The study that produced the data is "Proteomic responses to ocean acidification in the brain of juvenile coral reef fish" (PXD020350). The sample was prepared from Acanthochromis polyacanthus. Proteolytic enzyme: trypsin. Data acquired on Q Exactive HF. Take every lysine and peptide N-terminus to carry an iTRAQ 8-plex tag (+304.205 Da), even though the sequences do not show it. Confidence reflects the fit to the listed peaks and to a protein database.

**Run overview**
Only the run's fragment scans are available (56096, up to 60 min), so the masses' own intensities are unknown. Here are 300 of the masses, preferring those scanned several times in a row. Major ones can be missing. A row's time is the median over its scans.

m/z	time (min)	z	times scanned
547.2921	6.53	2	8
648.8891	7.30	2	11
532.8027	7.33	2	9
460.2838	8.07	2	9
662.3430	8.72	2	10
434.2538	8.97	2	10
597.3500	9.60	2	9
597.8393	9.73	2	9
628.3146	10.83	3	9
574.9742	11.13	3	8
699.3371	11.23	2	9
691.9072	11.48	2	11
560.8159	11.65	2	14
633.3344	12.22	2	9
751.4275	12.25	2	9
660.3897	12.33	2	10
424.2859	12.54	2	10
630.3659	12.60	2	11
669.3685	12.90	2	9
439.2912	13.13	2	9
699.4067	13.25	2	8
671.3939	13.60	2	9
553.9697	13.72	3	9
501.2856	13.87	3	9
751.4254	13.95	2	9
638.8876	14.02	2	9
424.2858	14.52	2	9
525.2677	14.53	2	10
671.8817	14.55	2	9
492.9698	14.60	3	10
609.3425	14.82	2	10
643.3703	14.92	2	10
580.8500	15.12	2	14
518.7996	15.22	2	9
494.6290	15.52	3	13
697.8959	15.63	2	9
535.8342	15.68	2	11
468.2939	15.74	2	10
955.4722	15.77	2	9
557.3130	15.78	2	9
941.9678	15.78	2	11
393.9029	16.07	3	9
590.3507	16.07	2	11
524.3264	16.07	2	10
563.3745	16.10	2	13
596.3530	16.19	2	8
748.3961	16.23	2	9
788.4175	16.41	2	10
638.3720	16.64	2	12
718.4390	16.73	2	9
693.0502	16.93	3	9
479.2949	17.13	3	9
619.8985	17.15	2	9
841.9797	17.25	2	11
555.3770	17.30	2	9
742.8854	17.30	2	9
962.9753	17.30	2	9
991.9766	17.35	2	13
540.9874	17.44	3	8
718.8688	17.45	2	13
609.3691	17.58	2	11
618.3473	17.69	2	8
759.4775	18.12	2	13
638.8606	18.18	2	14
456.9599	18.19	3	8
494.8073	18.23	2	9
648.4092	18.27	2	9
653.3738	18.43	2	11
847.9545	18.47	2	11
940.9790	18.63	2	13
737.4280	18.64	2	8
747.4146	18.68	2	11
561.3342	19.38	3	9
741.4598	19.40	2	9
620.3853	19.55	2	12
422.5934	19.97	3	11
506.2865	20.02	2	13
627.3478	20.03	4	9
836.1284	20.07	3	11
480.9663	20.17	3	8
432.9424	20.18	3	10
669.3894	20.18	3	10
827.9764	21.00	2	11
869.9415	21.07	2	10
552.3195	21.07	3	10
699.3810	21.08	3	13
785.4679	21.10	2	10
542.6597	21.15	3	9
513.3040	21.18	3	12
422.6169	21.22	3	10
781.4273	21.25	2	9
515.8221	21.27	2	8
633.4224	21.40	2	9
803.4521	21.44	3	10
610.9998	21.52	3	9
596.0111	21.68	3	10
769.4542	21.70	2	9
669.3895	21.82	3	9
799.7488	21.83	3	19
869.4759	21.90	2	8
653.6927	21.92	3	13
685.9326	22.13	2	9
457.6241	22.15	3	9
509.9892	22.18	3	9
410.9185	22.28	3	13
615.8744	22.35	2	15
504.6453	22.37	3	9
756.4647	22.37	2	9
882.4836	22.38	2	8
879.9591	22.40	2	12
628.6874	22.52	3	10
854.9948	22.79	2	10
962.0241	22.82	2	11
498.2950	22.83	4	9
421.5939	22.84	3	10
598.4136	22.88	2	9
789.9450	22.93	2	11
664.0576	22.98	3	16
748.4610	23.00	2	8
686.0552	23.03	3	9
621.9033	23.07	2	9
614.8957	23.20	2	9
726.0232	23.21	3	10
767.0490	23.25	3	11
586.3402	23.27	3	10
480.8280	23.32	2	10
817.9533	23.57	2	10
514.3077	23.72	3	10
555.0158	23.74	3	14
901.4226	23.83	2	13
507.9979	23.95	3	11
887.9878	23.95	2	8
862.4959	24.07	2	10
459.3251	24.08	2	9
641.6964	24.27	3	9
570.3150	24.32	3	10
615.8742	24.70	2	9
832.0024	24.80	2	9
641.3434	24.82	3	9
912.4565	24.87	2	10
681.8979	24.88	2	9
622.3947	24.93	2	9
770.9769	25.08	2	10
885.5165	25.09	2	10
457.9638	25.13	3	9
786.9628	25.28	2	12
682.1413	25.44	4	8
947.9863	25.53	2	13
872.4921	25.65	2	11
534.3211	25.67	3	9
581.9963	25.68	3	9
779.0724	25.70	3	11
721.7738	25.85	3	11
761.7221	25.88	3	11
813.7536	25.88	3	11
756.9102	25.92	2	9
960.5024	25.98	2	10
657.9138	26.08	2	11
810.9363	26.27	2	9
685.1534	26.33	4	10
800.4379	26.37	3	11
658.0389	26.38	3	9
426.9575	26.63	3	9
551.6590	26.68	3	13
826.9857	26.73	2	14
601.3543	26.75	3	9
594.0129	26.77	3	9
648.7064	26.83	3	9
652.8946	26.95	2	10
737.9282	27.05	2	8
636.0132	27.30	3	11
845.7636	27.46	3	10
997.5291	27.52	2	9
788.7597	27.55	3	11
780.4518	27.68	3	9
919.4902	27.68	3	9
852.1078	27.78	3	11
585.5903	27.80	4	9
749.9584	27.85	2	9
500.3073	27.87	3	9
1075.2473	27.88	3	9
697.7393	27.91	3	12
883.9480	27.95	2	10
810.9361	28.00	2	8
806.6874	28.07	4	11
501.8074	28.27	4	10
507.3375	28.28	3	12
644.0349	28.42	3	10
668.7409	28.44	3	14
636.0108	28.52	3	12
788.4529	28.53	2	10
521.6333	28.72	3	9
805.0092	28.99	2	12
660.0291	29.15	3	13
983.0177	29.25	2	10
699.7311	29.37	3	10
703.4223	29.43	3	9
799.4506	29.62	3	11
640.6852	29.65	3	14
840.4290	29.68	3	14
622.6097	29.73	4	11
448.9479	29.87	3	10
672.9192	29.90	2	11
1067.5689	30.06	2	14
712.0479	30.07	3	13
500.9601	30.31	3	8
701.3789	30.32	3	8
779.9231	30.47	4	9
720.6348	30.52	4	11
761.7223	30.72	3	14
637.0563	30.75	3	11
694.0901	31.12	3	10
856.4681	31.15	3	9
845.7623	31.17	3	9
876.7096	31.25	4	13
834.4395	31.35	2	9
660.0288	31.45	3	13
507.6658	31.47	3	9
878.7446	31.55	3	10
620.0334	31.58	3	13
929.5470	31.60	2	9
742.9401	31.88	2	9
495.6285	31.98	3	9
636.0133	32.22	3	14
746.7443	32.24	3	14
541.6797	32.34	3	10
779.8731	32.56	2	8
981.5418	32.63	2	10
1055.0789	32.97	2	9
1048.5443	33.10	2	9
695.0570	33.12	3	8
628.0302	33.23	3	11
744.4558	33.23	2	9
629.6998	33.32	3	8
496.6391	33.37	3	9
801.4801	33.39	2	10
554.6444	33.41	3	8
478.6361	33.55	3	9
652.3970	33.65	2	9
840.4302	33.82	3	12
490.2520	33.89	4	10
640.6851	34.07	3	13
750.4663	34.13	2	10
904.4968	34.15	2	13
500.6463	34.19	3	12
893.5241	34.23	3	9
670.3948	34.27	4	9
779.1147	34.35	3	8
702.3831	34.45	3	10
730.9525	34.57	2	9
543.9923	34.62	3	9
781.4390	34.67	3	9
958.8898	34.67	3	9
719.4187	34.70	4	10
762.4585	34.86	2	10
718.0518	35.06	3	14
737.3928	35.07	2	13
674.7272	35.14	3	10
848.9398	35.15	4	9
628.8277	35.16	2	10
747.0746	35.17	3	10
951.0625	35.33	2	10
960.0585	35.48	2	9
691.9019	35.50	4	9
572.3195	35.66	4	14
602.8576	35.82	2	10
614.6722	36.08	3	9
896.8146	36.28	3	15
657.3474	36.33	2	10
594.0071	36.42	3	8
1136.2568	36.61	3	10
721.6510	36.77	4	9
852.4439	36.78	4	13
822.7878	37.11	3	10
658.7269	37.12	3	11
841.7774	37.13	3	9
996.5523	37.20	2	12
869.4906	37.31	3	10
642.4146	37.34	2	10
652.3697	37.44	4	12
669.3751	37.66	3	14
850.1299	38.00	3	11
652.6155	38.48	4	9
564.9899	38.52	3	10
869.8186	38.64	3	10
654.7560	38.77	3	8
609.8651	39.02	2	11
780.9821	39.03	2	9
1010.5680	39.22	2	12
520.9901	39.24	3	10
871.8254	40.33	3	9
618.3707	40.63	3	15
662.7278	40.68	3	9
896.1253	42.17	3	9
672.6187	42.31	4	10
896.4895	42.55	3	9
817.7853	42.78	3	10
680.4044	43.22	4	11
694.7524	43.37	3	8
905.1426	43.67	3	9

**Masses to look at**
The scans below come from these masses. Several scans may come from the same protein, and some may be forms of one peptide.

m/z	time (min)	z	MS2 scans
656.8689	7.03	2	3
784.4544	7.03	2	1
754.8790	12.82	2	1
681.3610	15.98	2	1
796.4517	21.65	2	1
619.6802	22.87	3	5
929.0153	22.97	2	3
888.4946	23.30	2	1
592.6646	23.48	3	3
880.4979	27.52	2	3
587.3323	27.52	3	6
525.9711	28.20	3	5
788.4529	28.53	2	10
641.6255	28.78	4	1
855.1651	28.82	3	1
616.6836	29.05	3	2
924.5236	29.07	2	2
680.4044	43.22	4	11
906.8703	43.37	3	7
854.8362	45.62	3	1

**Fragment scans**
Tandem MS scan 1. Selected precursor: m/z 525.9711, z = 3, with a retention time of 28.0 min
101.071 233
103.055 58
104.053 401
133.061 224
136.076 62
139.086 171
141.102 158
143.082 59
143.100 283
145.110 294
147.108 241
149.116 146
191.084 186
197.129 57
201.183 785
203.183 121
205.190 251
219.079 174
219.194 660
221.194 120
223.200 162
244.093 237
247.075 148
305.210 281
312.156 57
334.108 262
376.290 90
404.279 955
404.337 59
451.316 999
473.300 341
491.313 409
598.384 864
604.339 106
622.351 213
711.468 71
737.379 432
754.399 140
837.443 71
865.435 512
Peak labels: 101.071 = imm(Q), 104.053 = imm(M), 191.084 = int(SM-CO), 219.079 = int(SM), 244.093 = int(DQ), 247.075 = int(MD), 305.210 = whole tag, 334.108 = int(SMD), 404.279 = b1, 451.316 = y1, 473.300 = b2-H2O, 491.313 = b2, 598.384 = y2, 604.339 = b3-H2O, 622.351 = b3, 711.468 = y3, 737.379 = b4, 837.443 = a5, 865.435 = b5
Call: VSMDQLFK, very high

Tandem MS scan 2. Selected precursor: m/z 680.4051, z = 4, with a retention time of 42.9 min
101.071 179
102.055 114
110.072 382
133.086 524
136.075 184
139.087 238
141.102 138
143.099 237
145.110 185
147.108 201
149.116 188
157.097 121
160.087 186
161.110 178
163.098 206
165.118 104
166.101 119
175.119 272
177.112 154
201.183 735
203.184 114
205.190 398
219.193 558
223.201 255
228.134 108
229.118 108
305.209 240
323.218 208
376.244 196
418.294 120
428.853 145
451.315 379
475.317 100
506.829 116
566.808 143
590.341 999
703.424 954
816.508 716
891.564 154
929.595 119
Peak labels: 101.071 = imm(Q), 102.055 = imm(E), 175.119 = y1, 305.209 = whole tag, 376.244 = b1, 475.317 = b2, 590.341 = b3, 703.424 = b4, 816.508 = b5, 891.564 = y5, 929.595 = b6
Call: AVDLLLDSEQIVQVLGNKR, high

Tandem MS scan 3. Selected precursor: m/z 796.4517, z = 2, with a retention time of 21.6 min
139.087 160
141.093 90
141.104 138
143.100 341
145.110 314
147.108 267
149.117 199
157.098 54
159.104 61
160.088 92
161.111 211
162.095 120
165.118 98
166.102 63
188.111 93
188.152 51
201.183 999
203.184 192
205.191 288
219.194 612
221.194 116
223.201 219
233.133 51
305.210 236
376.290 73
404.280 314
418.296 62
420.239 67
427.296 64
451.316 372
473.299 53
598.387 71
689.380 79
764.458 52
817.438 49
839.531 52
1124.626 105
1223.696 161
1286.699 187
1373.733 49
Against scan 1, the neutral mass is about 16.00 Da heavier. Shared peaks include scan 1's b1, y1 and y2.
Peak labels: 305.210 = whole tag, 376.290 = a1, 404.280 = b1, 451.316 = y1, 473.299 = b2-H2O, 598.387 = y2, 689.380 = b4-CH4SO, 764.458 = p-CH4SO++, 817.438 = b5-CH4SO, 839.531 = y4, 1124.626 = y7-CH4SO
Call: VSM[+15.9949]DQLFK, high

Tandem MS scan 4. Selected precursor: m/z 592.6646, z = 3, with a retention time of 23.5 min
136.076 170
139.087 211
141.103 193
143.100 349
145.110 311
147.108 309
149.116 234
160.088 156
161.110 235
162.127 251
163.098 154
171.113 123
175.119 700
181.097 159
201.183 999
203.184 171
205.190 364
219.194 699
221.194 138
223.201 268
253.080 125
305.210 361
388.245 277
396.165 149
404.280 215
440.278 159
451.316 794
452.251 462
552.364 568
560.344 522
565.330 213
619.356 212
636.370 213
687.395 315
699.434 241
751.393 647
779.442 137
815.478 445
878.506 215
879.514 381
Peak labels: 305.210 = whole tag, 451.316 = y1, 452.251 = b1, 552.364 = y2, 565.330 = b2, 636.370 = b3, 687.395 = b4-CH4SO, 699.434 = y3, 751.393 = b4
Call: M[+15.9949]LADPTGAFTK, very high

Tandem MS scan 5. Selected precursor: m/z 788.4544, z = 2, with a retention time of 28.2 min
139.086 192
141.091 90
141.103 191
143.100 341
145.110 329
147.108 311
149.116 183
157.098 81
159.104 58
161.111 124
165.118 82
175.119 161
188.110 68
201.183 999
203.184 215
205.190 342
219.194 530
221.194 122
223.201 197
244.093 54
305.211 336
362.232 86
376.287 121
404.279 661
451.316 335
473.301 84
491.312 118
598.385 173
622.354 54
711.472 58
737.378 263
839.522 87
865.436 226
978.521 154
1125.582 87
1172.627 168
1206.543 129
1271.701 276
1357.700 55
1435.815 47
Same neutral mass as scan 1, in a different charge state and at about the same time. The peaks in common include scan 1's b1, b2, b3, b4, b5, y1, y2 and y3.
Peak labels: 305.211 = whole tag, 376.287 = a1, 404.279 = b1, 451.316 = y1, 473.301 = b2-H2O, 491.312 = b2, 598.385 = y2, 622.354 = b3, 711.472 = y3, 737.378 = b4, 839.522 = y4, 865.436 = b5, 978.521 = b6, 1125.582 = b7, 1172.627 = y7
Call: VSMDQLFK, very high

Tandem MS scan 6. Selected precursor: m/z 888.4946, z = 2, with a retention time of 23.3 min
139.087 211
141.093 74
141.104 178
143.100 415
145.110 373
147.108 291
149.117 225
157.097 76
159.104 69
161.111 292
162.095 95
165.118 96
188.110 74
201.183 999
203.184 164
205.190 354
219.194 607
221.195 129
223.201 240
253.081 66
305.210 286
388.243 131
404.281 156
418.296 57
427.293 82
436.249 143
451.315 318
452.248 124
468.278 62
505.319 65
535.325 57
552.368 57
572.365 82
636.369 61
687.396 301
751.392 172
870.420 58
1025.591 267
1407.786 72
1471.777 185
Same neutral mass as scan 4, at another charge and at about the same time. Recurring here: scan 4's b1, b3, b4, y1 and y2.
Peak labels: 305.210 = whole tag, 451.315 = y1, 452.248 = b1, 552.368 = y2, 636.369 = b3, 687.396 = b4-CH4SO, 751.392 = b4, 1025.591 = y7
Call: M[+15.9949]LADPTGAFTK, high

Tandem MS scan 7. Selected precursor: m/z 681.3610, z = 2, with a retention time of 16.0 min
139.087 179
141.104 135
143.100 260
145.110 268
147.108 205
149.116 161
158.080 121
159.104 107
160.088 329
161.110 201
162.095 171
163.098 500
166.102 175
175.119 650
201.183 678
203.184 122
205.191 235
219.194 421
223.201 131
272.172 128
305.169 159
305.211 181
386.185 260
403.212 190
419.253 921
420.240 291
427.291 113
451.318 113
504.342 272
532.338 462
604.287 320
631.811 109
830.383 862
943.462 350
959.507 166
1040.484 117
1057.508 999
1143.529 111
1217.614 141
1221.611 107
Peak labels: 175.119 = y1, 305.211 = whole tag, 386.185 = y3-NH3, 403.212 = y3, 419.253 = b1, 504.342 = a2, 532.338 = b2, 604.287 = y5, 830.383 = y7, 943.462 = y8, 959.507 = b6
Call: NLPESNPMR, very high

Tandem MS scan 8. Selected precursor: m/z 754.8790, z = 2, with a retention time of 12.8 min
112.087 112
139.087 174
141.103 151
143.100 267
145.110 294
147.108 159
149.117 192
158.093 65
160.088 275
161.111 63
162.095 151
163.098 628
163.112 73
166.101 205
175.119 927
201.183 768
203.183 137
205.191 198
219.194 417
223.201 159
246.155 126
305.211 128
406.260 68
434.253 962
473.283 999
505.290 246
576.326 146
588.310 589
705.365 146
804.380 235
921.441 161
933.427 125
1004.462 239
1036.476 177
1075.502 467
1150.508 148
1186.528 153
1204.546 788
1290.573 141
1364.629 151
Peak labels: 112.087 = imm(R-NH3), 158.093 = y1-NH3, 175.119 = y1, 246.155 = y2, 305.211 = whole tag, 406.260 = a1, 434.253 = b1, 473.283 = y4, 505.290 = b2, 576.326 = b3, 588.310 = y5, 705.365 = b4, 804.380 = y7, 921.441 = b6, 933.427 = y8, 1004.462 = y9, 1036.476 = b7, 1075.502 = y10, 1150.508 = b8
Call: EAAETDDNLAR, very high

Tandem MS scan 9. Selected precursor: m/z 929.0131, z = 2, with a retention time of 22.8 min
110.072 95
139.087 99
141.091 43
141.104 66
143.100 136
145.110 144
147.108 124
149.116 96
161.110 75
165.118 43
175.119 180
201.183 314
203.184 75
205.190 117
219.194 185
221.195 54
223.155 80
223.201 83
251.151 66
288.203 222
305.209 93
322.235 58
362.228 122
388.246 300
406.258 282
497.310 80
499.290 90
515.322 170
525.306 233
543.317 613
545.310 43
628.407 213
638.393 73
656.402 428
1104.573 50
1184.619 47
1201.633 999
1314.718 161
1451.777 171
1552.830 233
Peak labels: 110.072 = imm(H), 175.119 = y1, 223.155 = int(HL-CO), 251.151 = int(HL), 288.203 = y2, 406.258 = b1, 515.322 = a2, 525.306 = b2-H2O, 543.317 = b2, 545.310 = y5, 628.407 = a3, 638.393 = b3-H2O, 656.402 = b3, 1104.573 = y10, 1184.619 = y11-NH3, 1201.633 = y11, 1314.718 = y12, 1451.777 = y13
Call: THLPGFVQQAGELR, very high

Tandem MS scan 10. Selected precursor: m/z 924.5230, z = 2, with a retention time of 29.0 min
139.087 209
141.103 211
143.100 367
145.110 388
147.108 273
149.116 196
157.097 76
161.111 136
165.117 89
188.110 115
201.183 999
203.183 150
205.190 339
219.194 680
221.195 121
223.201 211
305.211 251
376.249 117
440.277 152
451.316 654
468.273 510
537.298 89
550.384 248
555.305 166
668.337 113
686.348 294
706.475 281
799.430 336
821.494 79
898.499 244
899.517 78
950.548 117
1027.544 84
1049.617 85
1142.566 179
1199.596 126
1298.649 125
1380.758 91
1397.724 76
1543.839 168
Peak labels: 157.097 = int(GV), 305.211 = whole tag, 440.277 = a1, 451.316 = y1, 468.273 = b1, 537.298 = b2-H2O, 550.384 = y2, 555.305 = b2, 668.337 = b3-H2O, 686.348 = b3, 706.475 = y4, 799.430 = b4, 821.494 = y5, 898.499 = b5, 950.548 = y6, 1027.544 = b6, 1049.617 = y7, 1142.566 = b7, 1199.596 = b8, 1298.649 = b9, 1380.758 = y10, 1397.724 = b10
Call: YSMLVEDGVVK, very high

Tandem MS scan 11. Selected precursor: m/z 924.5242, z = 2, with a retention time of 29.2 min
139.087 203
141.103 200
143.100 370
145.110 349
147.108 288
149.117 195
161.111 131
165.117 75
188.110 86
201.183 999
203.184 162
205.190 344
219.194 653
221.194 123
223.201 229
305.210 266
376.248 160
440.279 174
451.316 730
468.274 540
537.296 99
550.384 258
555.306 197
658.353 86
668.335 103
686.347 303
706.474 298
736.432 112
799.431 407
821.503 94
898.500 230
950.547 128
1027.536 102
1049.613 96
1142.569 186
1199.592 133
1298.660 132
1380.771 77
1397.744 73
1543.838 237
Same precursor as scan 10 and at about the same time. The peaks in common include scan 10's b9, y1, y2, y4, y5, y6, y7 and y10.
Peak labels: 305.210 = whole tag, 440.279 = a1, 451.316 = y1, 468.274 = b1, 537.296 = b2-H2O, 550.384 = y2, 555.306 = b2, 658.353 = a3, 668.335 = b3-H2O, 686.347 = b3, 706.474 = y4, 799.431 = b4, 821.503 = y5, 898.500 = b5, 950.547 = y6, 1027.536 = b6, 1049.613 = y7, 1142.569 = b7, 1199.592 = b8, 1298.660 = b9, 1380.771 = y10
Call: YSMLVEDGVVK, very high

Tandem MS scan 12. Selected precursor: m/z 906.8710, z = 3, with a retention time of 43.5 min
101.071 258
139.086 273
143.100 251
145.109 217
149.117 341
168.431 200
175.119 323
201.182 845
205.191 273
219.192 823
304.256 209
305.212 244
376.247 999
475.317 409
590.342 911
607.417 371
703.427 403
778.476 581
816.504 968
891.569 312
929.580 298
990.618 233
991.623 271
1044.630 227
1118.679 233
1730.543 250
The same neutral mass as scan 2, in a different charge state. Shared peaks include scan 2's b1, b2, b3, b4, b5, b6, y1 and y5.
Peak labels: 101.071 = imm(Q), 175.119 = y1, 305.212 = whole tag, 376.247 = b1, 475.317 = b2, 590.342 = b3, 607.417 = y2, 703.427 = b4, 778.476 = y4, 816.504 = b5, 891.569 = y5, 929.580 = b6, 990.618 = y6, 991.623 = y6 M+1, 1044.630 = b7, 1118.679 = y7
Call: AVDLLLDSEQIVQVLGNKR, very high

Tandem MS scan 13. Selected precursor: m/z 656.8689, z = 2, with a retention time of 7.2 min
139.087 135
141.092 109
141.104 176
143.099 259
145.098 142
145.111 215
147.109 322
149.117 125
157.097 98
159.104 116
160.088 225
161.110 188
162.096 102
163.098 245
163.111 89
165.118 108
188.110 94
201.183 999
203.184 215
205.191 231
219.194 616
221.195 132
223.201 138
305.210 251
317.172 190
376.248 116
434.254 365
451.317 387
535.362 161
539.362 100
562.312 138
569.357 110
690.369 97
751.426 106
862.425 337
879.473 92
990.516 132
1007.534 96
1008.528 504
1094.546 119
Peak labels: 305.210 = whole tag, 434.254 = b1, 451.317 = y1, 562.312 = b2, 690.369 = b4, 751.426 = y5, 862.425 = b6, 879.473 = y6
Call: EQGAGDK, very high

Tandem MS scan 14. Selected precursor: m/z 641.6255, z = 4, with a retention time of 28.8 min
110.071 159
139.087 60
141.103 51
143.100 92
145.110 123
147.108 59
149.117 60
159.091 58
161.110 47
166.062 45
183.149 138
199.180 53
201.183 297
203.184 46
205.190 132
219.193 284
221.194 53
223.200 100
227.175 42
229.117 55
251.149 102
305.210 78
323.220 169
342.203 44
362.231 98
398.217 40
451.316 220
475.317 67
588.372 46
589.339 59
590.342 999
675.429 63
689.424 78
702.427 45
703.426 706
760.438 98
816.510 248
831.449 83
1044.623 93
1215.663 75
Relative to scan 12, the neutral mass is about 155.12 Da lighter. Recurring here: scan 12's b2, b3, b4, b5 and b7.
Peak labels: 199.180 = int(LL-CO), 227.175 = int(LL), 229.117 = int(DL), 305.210 = whole tag, 342.203 = int(DLL), 451.316 = y1, 475.317 = b2, 588.372 = y8++, 590.342 = b3, 675.429 = a4, 703.426 = b4, 760.438 = y11++, 816.510 = b5, 1044.623 = b7
Call: AVDLLLDSEQIVQVLGN[+0.9840]K, low; else AVDLLLDSEQIVQ[+0.9840]VLGNK, very low; else AVDLLLDSEQ[+0.9840]IVQVLGNK, very low; else AVDLLLDSEQIVQVLGNK via the M+1 peak, very low

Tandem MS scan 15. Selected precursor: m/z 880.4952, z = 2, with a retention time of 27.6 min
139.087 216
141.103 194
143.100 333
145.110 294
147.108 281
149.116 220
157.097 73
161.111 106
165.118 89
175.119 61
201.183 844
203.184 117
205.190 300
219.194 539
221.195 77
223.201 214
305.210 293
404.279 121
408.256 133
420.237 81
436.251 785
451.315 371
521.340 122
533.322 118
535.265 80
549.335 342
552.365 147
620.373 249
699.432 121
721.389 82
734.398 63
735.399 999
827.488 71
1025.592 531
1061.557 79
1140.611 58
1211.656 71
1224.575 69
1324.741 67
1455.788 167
Compared with scan 4, this peptide measures about 16.00 Da lighter. The peaks in common include that scan's y1, y2 and y3. Shifted by that mass: that scan's b1 to 436.251, b2 to 549.335, b3 to 620.373, b4 to 735.399.
Peak labels: 305.210 = whole tag, 408.256 = a1, 436.251 = b1, 451.315 = y1, 521.340 = a2, 549.335 = b2, 552.365 = y2, 620.373 = b3, 699.432 = y3, 735.399 = b4, 827.488 = y5, 1025.592 = y7, 1061.557 = b8, 1140.611 = y8, 1211.656 = y9, 1324.741 = y10
Call: MLADPTGAFTK, very high

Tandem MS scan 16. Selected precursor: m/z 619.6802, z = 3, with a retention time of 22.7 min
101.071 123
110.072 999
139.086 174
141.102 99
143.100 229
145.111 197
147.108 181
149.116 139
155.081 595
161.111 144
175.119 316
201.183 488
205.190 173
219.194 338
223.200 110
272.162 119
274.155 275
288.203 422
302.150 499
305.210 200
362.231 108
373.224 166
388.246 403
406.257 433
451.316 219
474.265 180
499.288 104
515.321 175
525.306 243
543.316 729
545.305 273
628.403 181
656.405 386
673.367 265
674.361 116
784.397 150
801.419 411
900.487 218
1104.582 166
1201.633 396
The same neutral mass as scan 9, at another charge and at about the same time. Recurring here: that scan's b1, b2, b3, y1, y2, y5, y10 and y11.
Peak labels: 101.071 = imm(Q), 110.072 = imm(H), 155.081 = int(PG), 175.119 = y1, 272.162 = b2++, 288.203 = y2, 302.150 = int(PGF), 305.210 = whole tag, 406.257 = b1, 474.265 = y4, 515.321 = a2, 525.306 = b2-H2O, 543.316 = b2, 545.305 = y5, 628.403 = a3, 656.405 = b3, 673.367 = y6, 784.397 = y7-NH3, 801.419 = y7, 900.487 = y8, 1104.582 = y10, 1201.633 = y11
Call: THLPGFVQQAGELR, very high

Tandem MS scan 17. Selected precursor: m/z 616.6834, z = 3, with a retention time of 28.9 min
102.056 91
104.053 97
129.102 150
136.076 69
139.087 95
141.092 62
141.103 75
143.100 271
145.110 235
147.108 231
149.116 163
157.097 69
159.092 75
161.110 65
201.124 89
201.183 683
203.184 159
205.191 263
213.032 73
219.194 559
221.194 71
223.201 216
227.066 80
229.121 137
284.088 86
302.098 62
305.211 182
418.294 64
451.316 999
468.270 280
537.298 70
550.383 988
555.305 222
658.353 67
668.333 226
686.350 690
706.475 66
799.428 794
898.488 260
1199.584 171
Same neutral mass as scan 10, at another charge and at about the same time. The peaks in common include scan 10's b2, b3, b4, b5, b8, y1, y2 and y4.
Peak labels: 102.056 = imm(E), 104.053 = imm(M), 129.102 = int(GV-CO), 136.076 = imm(Y), 157.097 = int(GV), 284.088 = int(EDG-H2O), 302.098 = int(EDG), 305.211 = whole tag, 451.316 = y1, 468.270 = b1, 537.298 = b2-H2O, 550.383 = y2, 555.305 = b2, 658.353 = a3, 668.333 = b3-H2O, 686.350 = b3, 706.475 = y4, 799.428 = b4, 898.488 = b5, 1199.584 = b8
Call: YSMLVEDGVVK, very high

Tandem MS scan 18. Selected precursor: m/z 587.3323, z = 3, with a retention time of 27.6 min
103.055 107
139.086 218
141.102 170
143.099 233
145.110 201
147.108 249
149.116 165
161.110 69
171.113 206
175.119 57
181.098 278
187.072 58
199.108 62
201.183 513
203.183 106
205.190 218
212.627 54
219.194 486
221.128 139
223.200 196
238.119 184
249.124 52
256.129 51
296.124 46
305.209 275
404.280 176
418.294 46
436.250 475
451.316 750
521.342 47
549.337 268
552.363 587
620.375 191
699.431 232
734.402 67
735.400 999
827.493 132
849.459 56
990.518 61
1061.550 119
The same neutral mass as scan 15, in a different charge state and at about the same time. Recurring here: scan 15's b2, b3, b4, b8, y1, y2, y3 and y5.
Peak labels: 171.113 = int(PT-CO), 181.098 = int(PT-H2O), 187.072 = int(AD), 199.108 = int(PT), 221.128 = int(FT-CO), 238.119 = int(PTG-H2O), 249.124 = int(FT), 256.129 = int(PTG), 305.209 = whole tag, 436.250 = b1, 451.316 = y1, 521.342 = a2, 549.337 = b2, 552.363 = y2, 620.375 = b3, 699.431 = y3, 735.400 = b4, 827.493 = y5, 990.518 = b7, 1061.550 = b8
Call: MLADPTGAFTK, very high

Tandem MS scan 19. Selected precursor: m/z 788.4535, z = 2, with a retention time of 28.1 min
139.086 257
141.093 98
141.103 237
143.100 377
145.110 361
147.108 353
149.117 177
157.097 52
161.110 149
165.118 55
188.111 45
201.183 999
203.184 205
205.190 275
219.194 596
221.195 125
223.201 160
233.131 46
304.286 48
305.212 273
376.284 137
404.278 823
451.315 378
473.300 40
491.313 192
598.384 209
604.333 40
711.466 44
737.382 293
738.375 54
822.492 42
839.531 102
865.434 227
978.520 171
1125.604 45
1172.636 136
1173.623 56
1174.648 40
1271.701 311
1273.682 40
Same neutral mass as scan 1, in a different charge state and at about the same time. Recurring here: scan 1's b1, b2, b4, b5, y1, y2 and y3.
Peak labels: 305.212 = whole tag, 376.284 = a1, 404.278 = b1, 451.315 = y1, 473.300 = b2-H2O, 491.313 = b2, 598.384 = y2, 604.333 = b3-H2O, 711.466 = y3, 737.382 = b4, 822.492 = y4-NH3, 839.531 = y4, 865.434 = b5, 978.520 = b6, 1125.604 = b7, 1172.636 = y7
Call: VSMDQLFK, very high

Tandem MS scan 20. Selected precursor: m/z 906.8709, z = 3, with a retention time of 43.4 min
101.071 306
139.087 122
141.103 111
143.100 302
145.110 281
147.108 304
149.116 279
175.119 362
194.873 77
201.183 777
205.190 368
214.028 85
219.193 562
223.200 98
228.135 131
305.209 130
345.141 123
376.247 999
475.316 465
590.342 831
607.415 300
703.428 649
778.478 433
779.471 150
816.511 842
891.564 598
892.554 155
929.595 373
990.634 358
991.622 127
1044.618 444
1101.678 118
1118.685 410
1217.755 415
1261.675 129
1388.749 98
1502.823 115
The same precursor as scan 12 and at about the same time. The peaks in common include scan 12's b6, b7, y1, y2, y4, y5, y6 and y7.
Peak labels: 101.071 = imm(Q), 175.119 = y1, 228.135 = int(VQ), 305.209 = whole tag, 345.141 = int(SEQ), 376.247 = b1, 475.316 = b2, 590.342 = b3, 607.415 = y2, 703.428 = b4, 778.478 = y4, 816.511 = b5, 891.564 = y5, 929.595 = b6, 990.634 = y6, 1044.618 = b7, 1118.685 = y7, 1217.755 = y8, 1388.749 = b10
Call: AVDLLLDSEQIVQVLGNKR, very high

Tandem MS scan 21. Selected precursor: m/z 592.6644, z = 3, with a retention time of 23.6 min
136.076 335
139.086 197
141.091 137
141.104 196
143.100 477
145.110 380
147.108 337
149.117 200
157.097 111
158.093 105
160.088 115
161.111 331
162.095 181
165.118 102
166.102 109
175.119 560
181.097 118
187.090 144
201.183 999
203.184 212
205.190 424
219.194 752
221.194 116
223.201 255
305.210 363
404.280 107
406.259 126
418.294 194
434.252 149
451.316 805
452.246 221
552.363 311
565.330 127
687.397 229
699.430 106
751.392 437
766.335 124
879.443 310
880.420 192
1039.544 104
Same precursor as scan 4 and at about the same time. Recurring here: that scan's b1, b2, b4, y1, y2 and y3.
Peak labels: 305.210 = whole tag, 451.316 = y1, 452.246 = b1, 552.363 = y2, 565.330 = b2, 687.397 = b4-CH4SO, 699.430 = y3, 751.392 = b4
Call: M[+15.9949]LADPTGAFTK, very high

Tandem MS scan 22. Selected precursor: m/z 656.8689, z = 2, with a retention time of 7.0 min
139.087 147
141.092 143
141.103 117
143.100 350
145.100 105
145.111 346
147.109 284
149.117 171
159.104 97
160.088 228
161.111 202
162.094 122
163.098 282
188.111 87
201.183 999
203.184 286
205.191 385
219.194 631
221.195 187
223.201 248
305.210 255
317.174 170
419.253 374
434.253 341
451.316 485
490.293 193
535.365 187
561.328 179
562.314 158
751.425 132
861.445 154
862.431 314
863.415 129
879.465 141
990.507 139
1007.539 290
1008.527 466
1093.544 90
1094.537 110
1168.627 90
Same precursor as scan 13 and at about the same time. Recurring here: that scan's b1, b2, b6, y1 and y5.
Peak labels: 305.210 = whole tag, 434.253 = b1, 451.316 = y1, 562.314 = b2, 751.425 = y5, 862.431 = b6
Call: EQGAGDK, high

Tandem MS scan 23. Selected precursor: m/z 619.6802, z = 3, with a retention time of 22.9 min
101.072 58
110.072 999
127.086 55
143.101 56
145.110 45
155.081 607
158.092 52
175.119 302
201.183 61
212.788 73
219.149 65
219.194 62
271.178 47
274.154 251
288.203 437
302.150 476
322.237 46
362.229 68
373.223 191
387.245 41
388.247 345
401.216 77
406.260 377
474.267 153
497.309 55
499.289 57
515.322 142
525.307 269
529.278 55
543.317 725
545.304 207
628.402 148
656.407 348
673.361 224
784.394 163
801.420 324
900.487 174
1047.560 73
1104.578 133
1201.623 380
Same precursor as scan 16 and at about the same time. Recurring here: scan 16's y2, y4, y5, y6, y7, y8, y10 and y11.
Peak labels: 101.072 = imm(Q), 110.072 = imm(H), 127.086 = int(PG-CO), 155.081 = int(PG), 158.092 = y1-NH3, 175.119 = y1, 271.178 = y2-NH3, 288.203 = y2, 302.150 = int(PGF), 401.216 = y7++, 406.260 = b1, 474.267 = y4, 515.322 = a2, 525.307 = b2-H2O, 529.278 = int(PGFVQ), 543.317 = b2, 545.304 = y5, 628.402 = a3, 656.407 = b3, 673.361 = y6, 784.394 = y7-NH3, 801.420 = y7, 900.487 = y8, 1047.560 = y9, 1104.578 = y10, 1201.623 = y11
Call: THLPGFVQQAGELR, very high

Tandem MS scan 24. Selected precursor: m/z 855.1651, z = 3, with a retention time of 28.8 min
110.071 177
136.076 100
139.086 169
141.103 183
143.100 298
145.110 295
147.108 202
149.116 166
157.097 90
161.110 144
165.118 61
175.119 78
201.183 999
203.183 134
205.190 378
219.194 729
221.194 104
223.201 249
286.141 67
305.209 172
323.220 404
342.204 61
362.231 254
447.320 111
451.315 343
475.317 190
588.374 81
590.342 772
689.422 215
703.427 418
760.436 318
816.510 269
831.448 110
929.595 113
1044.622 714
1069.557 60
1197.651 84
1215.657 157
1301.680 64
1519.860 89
Peak labels: 286.141 = int(LGN[+0.9840]), 342.204 = int(DLL), 447.320 = a2, 451.315 = y1, 475.317 = b2, 590.342 = b3, 703.427 = b4, 760.436 = y11++, 816.510 = b5, 929.595 = b6, 1044.622 = b7, 1519.860 = y11
Call: AVDLLLDSEQIVQVLGN[+0.9840]K, very low; else AVDLLLDSEQ[+0.9840]IVQVLGNK, very low; else AVDLLLDSEQIVQ[+0.9840]VLGNK, very low; else AVDLLLDSEQIVQVLGNK via the M+1 peak, very low

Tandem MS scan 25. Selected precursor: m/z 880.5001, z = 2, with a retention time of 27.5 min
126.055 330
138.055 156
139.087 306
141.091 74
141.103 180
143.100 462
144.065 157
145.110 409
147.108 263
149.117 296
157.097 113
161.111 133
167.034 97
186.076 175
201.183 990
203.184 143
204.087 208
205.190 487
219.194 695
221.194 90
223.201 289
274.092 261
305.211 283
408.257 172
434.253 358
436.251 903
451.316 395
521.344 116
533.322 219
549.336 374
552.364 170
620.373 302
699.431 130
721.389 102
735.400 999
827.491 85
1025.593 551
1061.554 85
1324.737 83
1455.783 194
The same precursor as scan 15 and at about the same time. Recurring here: that scan's b4, b8, y1, y2, y3, y5, y7 and y10.
Peak labels: 305.211 = whole tag, 408.257 = a1, 436.251 = b1, 451.316 = y1, 521.344 = a2, 549.336 = b2, 552.364 = y2, 620.373 = b3, 699.431 = y3, 735.400 = b4, 827.491 = y5, 1025.593 = y7, 1061.554 = b8, 1324.737 = y10
Call: MLADPTGAFTK, very high

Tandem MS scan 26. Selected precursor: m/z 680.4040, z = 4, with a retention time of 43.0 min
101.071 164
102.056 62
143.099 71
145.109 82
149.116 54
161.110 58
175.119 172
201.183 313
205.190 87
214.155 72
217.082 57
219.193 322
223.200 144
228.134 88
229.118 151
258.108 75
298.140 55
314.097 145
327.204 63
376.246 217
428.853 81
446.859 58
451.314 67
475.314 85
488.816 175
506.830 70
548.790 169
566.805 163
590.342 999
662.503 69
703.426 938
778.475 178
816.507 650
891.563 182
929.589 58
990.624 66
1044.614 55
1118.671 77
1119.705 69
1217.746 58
The same neutral mass as scan 20, at another charge and at about the same time. Shared peaks include scan 20's b6, b7, y1, y4, y5, y6, y7 and y8.
Peak labels: 101.071 = imm(Q), 102.056 = imm(E), 175.119 = y1, 217.082 = int(SE), 228.134 = int(VQ), 229.118 = int(DL), 258.108 = int(EQ), 376.246 = b1, 475.314 = b2, 590.342 = b3, 703.426 = b4, 778.475 = y4, 816.507 = b5, 891.563 = y5, 929.589 = b6, 990.624 = y6, 1044.614 = b7, 1118.671 = y7, 1217.746 = y8
Call: AVDLLLDSEQIVQVLGNKR, very high

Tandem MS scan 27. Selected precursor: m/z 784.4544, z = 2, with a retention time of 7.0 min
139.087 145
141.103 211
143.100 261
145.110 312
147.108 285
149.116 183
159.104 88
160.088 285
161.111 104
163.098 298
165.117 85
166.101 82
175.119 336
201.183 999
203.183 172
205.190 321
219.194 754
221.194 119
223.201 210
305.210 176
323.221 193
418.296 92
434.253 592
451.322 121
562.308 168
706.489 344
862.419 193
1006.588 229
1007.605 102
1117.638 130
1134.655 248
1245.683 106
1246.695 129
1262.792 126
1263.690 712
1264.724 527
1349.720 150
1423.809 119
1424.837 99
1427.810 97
Against scan 13, this peptide measures about 255.17 Da heavier. The peaks in common include scan 13's b1, b2 and b6. Shifted by that mass: scan 13's y1 to 706.489 (y3 here), y5 to 1006.588 (y7 here), y6 to 1134.655 (y8 here).
Peak labels: 175.119 = y1, 305.210 = whole tag, 434.253 = b1, 562.308 = b2, 706.489 = y3, 862.419 = b6, 1006.588 = y7, 1117.638 = y8-NH3, 1134.655 = y8
Call: EQGAGDKVR, very high

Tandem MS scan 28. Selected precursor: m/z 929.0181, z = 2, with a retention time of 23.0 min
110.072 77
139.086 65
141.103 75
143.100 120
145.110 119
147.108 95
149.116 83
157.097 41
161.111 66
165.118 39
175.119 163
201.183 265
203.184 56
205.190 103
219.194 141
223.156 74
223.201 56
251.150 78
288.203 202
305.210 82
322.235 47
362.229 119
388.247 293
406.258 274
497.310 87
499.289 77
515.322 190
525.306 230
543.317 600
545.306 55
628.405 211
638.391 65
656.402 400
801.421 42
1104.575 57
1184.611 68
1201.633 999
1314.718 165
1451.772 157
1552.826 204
Same neutral mass as scan 16, at another charge and at about the same time. Shared peaks include that scan's b2, b3, y1, y2, y5, y7, y10 and y11.
Peak labels: 110.072 = imm(H), 175.119 = y1, 223.156 = int(HL-CO), 251.150 = int(HL), 288.203 = y2, 305.210 = whole tag, 406.258 = b1, 515.322 = a2, 525.306 = b2-H2O, 543.317 = b2, 545.306 = y5, 628.405 = a3, 638.391 = b3-H2O, 656.402 = b3, 801.421 = y7, 1104.575 = y10, 1184.611 = y11-NH3, 1201.633 = y11, 1314.718 = y12, 1451.772 = y13
Call: THLPGFVQQAGELR, very high

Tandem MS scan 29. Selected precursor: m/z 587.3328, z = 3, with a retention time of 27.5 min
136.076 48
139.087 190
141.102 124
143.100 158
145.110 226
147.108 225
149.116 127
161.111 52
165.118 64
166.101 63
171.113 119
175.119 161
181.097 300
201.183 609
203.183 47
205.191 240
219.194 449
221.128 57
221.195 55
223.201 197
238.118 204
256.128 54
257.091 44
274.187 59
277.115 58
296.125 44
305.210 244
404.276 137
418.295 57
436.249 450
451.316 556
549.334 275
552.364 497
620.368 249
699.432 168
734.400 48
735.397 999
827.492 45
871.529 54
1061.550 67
Same neutral mass as scan 15, in a different charge state and at about the same time. Shared peaks include that scan's b2, b3, b4, b8, y1, y2, y3 and y5.
Peak labels: 238.118 = int(PTG-H2O), 256.128 = int(PTG), 305.210 = whole tag, 436.249 = b1, 451.316 = y1, 549.334 = b2, 552.364 = y2, 620.368 = b3, 699.432 = y3, 735.397 = b4, 827.492 = y5, 1061.550 = b8
Call: MLADPTGAFTK, very high

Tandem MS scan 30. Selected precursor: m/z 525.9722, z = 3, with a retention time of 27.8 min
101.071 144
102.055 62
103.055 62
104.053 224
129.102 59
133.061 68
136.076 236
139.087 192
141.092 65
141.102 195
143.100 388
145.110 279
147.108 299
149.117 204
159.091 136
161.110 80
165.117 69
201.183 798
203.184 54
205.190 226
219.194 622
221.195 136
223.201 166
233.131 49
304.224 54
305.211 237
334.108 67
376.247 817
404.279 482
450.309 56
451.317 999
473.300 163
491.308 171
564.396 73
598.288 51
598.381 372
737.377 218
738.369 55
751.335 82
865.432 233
Same neutral mass as scan 5, at another charge and at about the same time. Recurring here: that scan's b1, b2, b4, b5, y1 and y2.
Peak labels: 101.071 = imm(Q), 104.053 = imm(M), 305.211 = whole tag, 334.108 = int(SMD), 404.279 = b1, 451.317 = y1, 473.300 = b2-H2O, 491.308 = b2, 598.381 = y2, 737.377 = b4, 865.432 = b5
Call: VSMDQLFK, very high

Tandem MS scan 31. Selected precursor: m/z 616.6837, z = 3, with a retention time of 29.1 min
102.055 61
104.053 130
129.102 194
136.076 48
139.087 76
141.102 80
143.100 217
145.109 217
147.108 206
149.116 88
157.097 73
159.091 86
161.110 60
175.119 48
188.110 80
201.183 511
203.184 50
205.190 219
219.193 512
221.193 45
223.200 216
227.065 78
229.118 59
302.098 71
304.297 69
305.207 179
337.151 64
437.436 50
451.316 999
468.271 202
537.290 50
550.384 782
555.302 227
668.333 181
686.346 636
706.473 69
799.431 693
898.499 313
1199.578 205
Same precursor as scan 17 and at about the same time. Recurring here: scan 17's b2, b3, b4, b5, b8, y1, y2 and y4.
Peak labels: 102.055 = imm(E), 104.053 = imm(M), 129.102 = int(GV-CO), 136.076 = imm(Y), 157.097 = int(GV), 229.118 = int(VE), 302.098 = int(EDG), 451.316 = y1, 468.271 = b1, 537.290 = b2-H2O, 550.384 = y2, 555.302 = b2, 668.333 = b3-H2O, 686.346 = b3, 706.473 = y4, 799.431 = b4, 898.499 = b5, 1199.578 = b8
Call: YSMLVEDGVVK, very high

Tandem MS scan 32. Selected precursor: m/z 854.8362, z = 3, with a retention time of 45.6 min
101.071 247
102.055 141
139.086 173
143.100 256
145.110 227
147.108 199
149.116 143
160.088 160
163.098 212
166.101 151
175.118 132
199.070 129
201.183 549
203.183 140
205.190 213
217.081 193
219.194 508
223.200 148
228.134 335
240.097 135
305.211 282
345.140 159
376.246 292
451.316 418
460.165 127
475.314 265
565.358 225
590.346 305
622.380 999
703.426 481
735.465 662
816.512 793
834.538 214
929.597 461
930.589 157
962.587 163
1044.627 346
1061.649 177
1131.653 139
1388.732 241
Compared with scan 26, the neutral mass is about 156.10 Da lighter. Recurring here: scan 26's b1, b2, b3, b4, b5, b6 and b7. Moved by the same mass: scan 26's y4 to 622.380 (y3 here), y5 to 735.465 (y4 here), y6 to 834.538 (y5 here), y7 to 962.587 (y6 here), y8 to 1061.649 (y7 here).
Peak labels: 101.071 = imm(Q), 102.055 = imm(E), 199.070 = int(SE-H2O), 217.081 = int(SE), 228.134 = int(VQ), 305.211 = whole tag, 345.140 = int(SEQ), 376.246 = b1, 451.316 = y1, 460.165 = int(DSEQ), 475.314 = b2, 565.358 = y2, 590.346 = b3, 622.380 = y3, 703.426 = b4, 735.465 = y4, 816.512 = b5, 834.538 = y5, 929.597 = b6, 962.587 = y6, 1044.627 = b7, 1061.649 = y7, 1131.653 = b8, 1388.732 = b10
Call: AVDLLLDSEQIVQVLGNK, very high

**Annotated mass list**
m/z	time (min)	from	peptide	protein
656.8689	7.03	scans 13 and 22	EQGAGDK	Peroxiredoxin-5 (A0A3Q1F747)
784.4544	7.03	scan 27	EQGAGDKVR	Peroxiredoxin-5 (A0A3Q1F747)
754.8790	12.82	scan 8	EAAETDDNLAR	Ubiquinol-cytochrome-c reductase complex assembly factor 3 (A0A3Q1GF60)
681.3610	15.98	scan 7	NLPESNPMR	Ubiquinol-cytochrome-c reductase complex assembly factor 3 (A0A3Q1GF60)
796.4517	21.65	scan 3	VSM[+15.9949]DQLFK	Peroxiredoxin-5 (A0A3Q1F747)
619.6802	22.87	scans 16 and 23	THLPGFVQQAGELR	Peroxiredoxin-5 (A0A3Q1F747)
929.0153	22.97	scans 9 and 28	THLPGFVQQAGELR	Peroxiredoxin-5 (A0A3Q1F747)
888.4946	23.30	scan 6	M[+15.9949]LADPTGAFTK	Peroxiredoxin-5 (A0A3Q1F747)
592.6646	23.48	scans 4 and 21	M[+15.9949]LADPTGAFTK	Peroxiredoxin-5 (A0A3Q1F747)
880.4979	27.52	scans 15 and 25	MLADPTGAFTK	Peroxiredoxin-5 (A0A3Q1F747)
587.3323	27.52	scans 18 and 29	MLADPTGAFTK	Peroxiredoxin-5 (A0A3Q1F747)
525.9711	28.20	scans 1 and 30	VSMDQLFK	Peroxiredoxin-5 (A0A3Q1F747)
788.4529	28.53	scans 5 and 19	VSMDQLFK	Peroxiredoxin-5 (A0A3Q1F747)
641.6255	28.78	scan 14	AVDLLLDSEQIVQVLGN[+0.9840]K (uncertain)	Peroxiredoxin-5 (A0A3Q1F747)
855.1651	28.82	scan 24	AVDLLLDSEQIVQVLGN[+0.9840]K (modification uncertain)	Peroxiredoxin-5 (A0A3Q1F747)
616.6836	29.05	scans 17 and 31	YSMLVEDGVVK	Peroxiredoxin-5 (A0A3Q1F747)
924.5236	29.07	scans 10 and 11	YSMLVEDGVVK	Peroxiredoxin-5 (A0A3Q1F747)
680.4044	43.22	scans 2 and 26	AVDLLLDSEQIVQVLGNKR	Peroxiredoxin-5 (A0A3Q1F747)
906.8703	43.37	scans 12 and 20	AVDLLLDSEQIVQVLGNKR	Peroxiredoxin-5 (A0A3Q1F747)
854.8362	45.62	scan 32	AVDLLLDSEQIVQVLGNK	Peroxiredoxin-5 (A0A3Q1F747)

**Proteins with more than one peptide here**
- Scans 1, 2, 3, 4, 5, 6, 9, 10, 11, 12, 13, 14, 15, 16, 17, 18, 19, 20, 21, 22, 23, 24, 25, 26, 27, 28, 29, 30, 31 and 32: 8 peptides of Peroxiredoxin-5 (A0A3Q1F747). These scans cover residues 51-58, 78-91, 115-153 and 157-167 of its 190 residues.
- Scans 7 and 8: 2 peptides of Ubiquinol-cytochrome-c reductase complex assembly factor 3 (A0A3Q1GF60). These scans cover residues 40-48 and 65-75 of its 82 residues.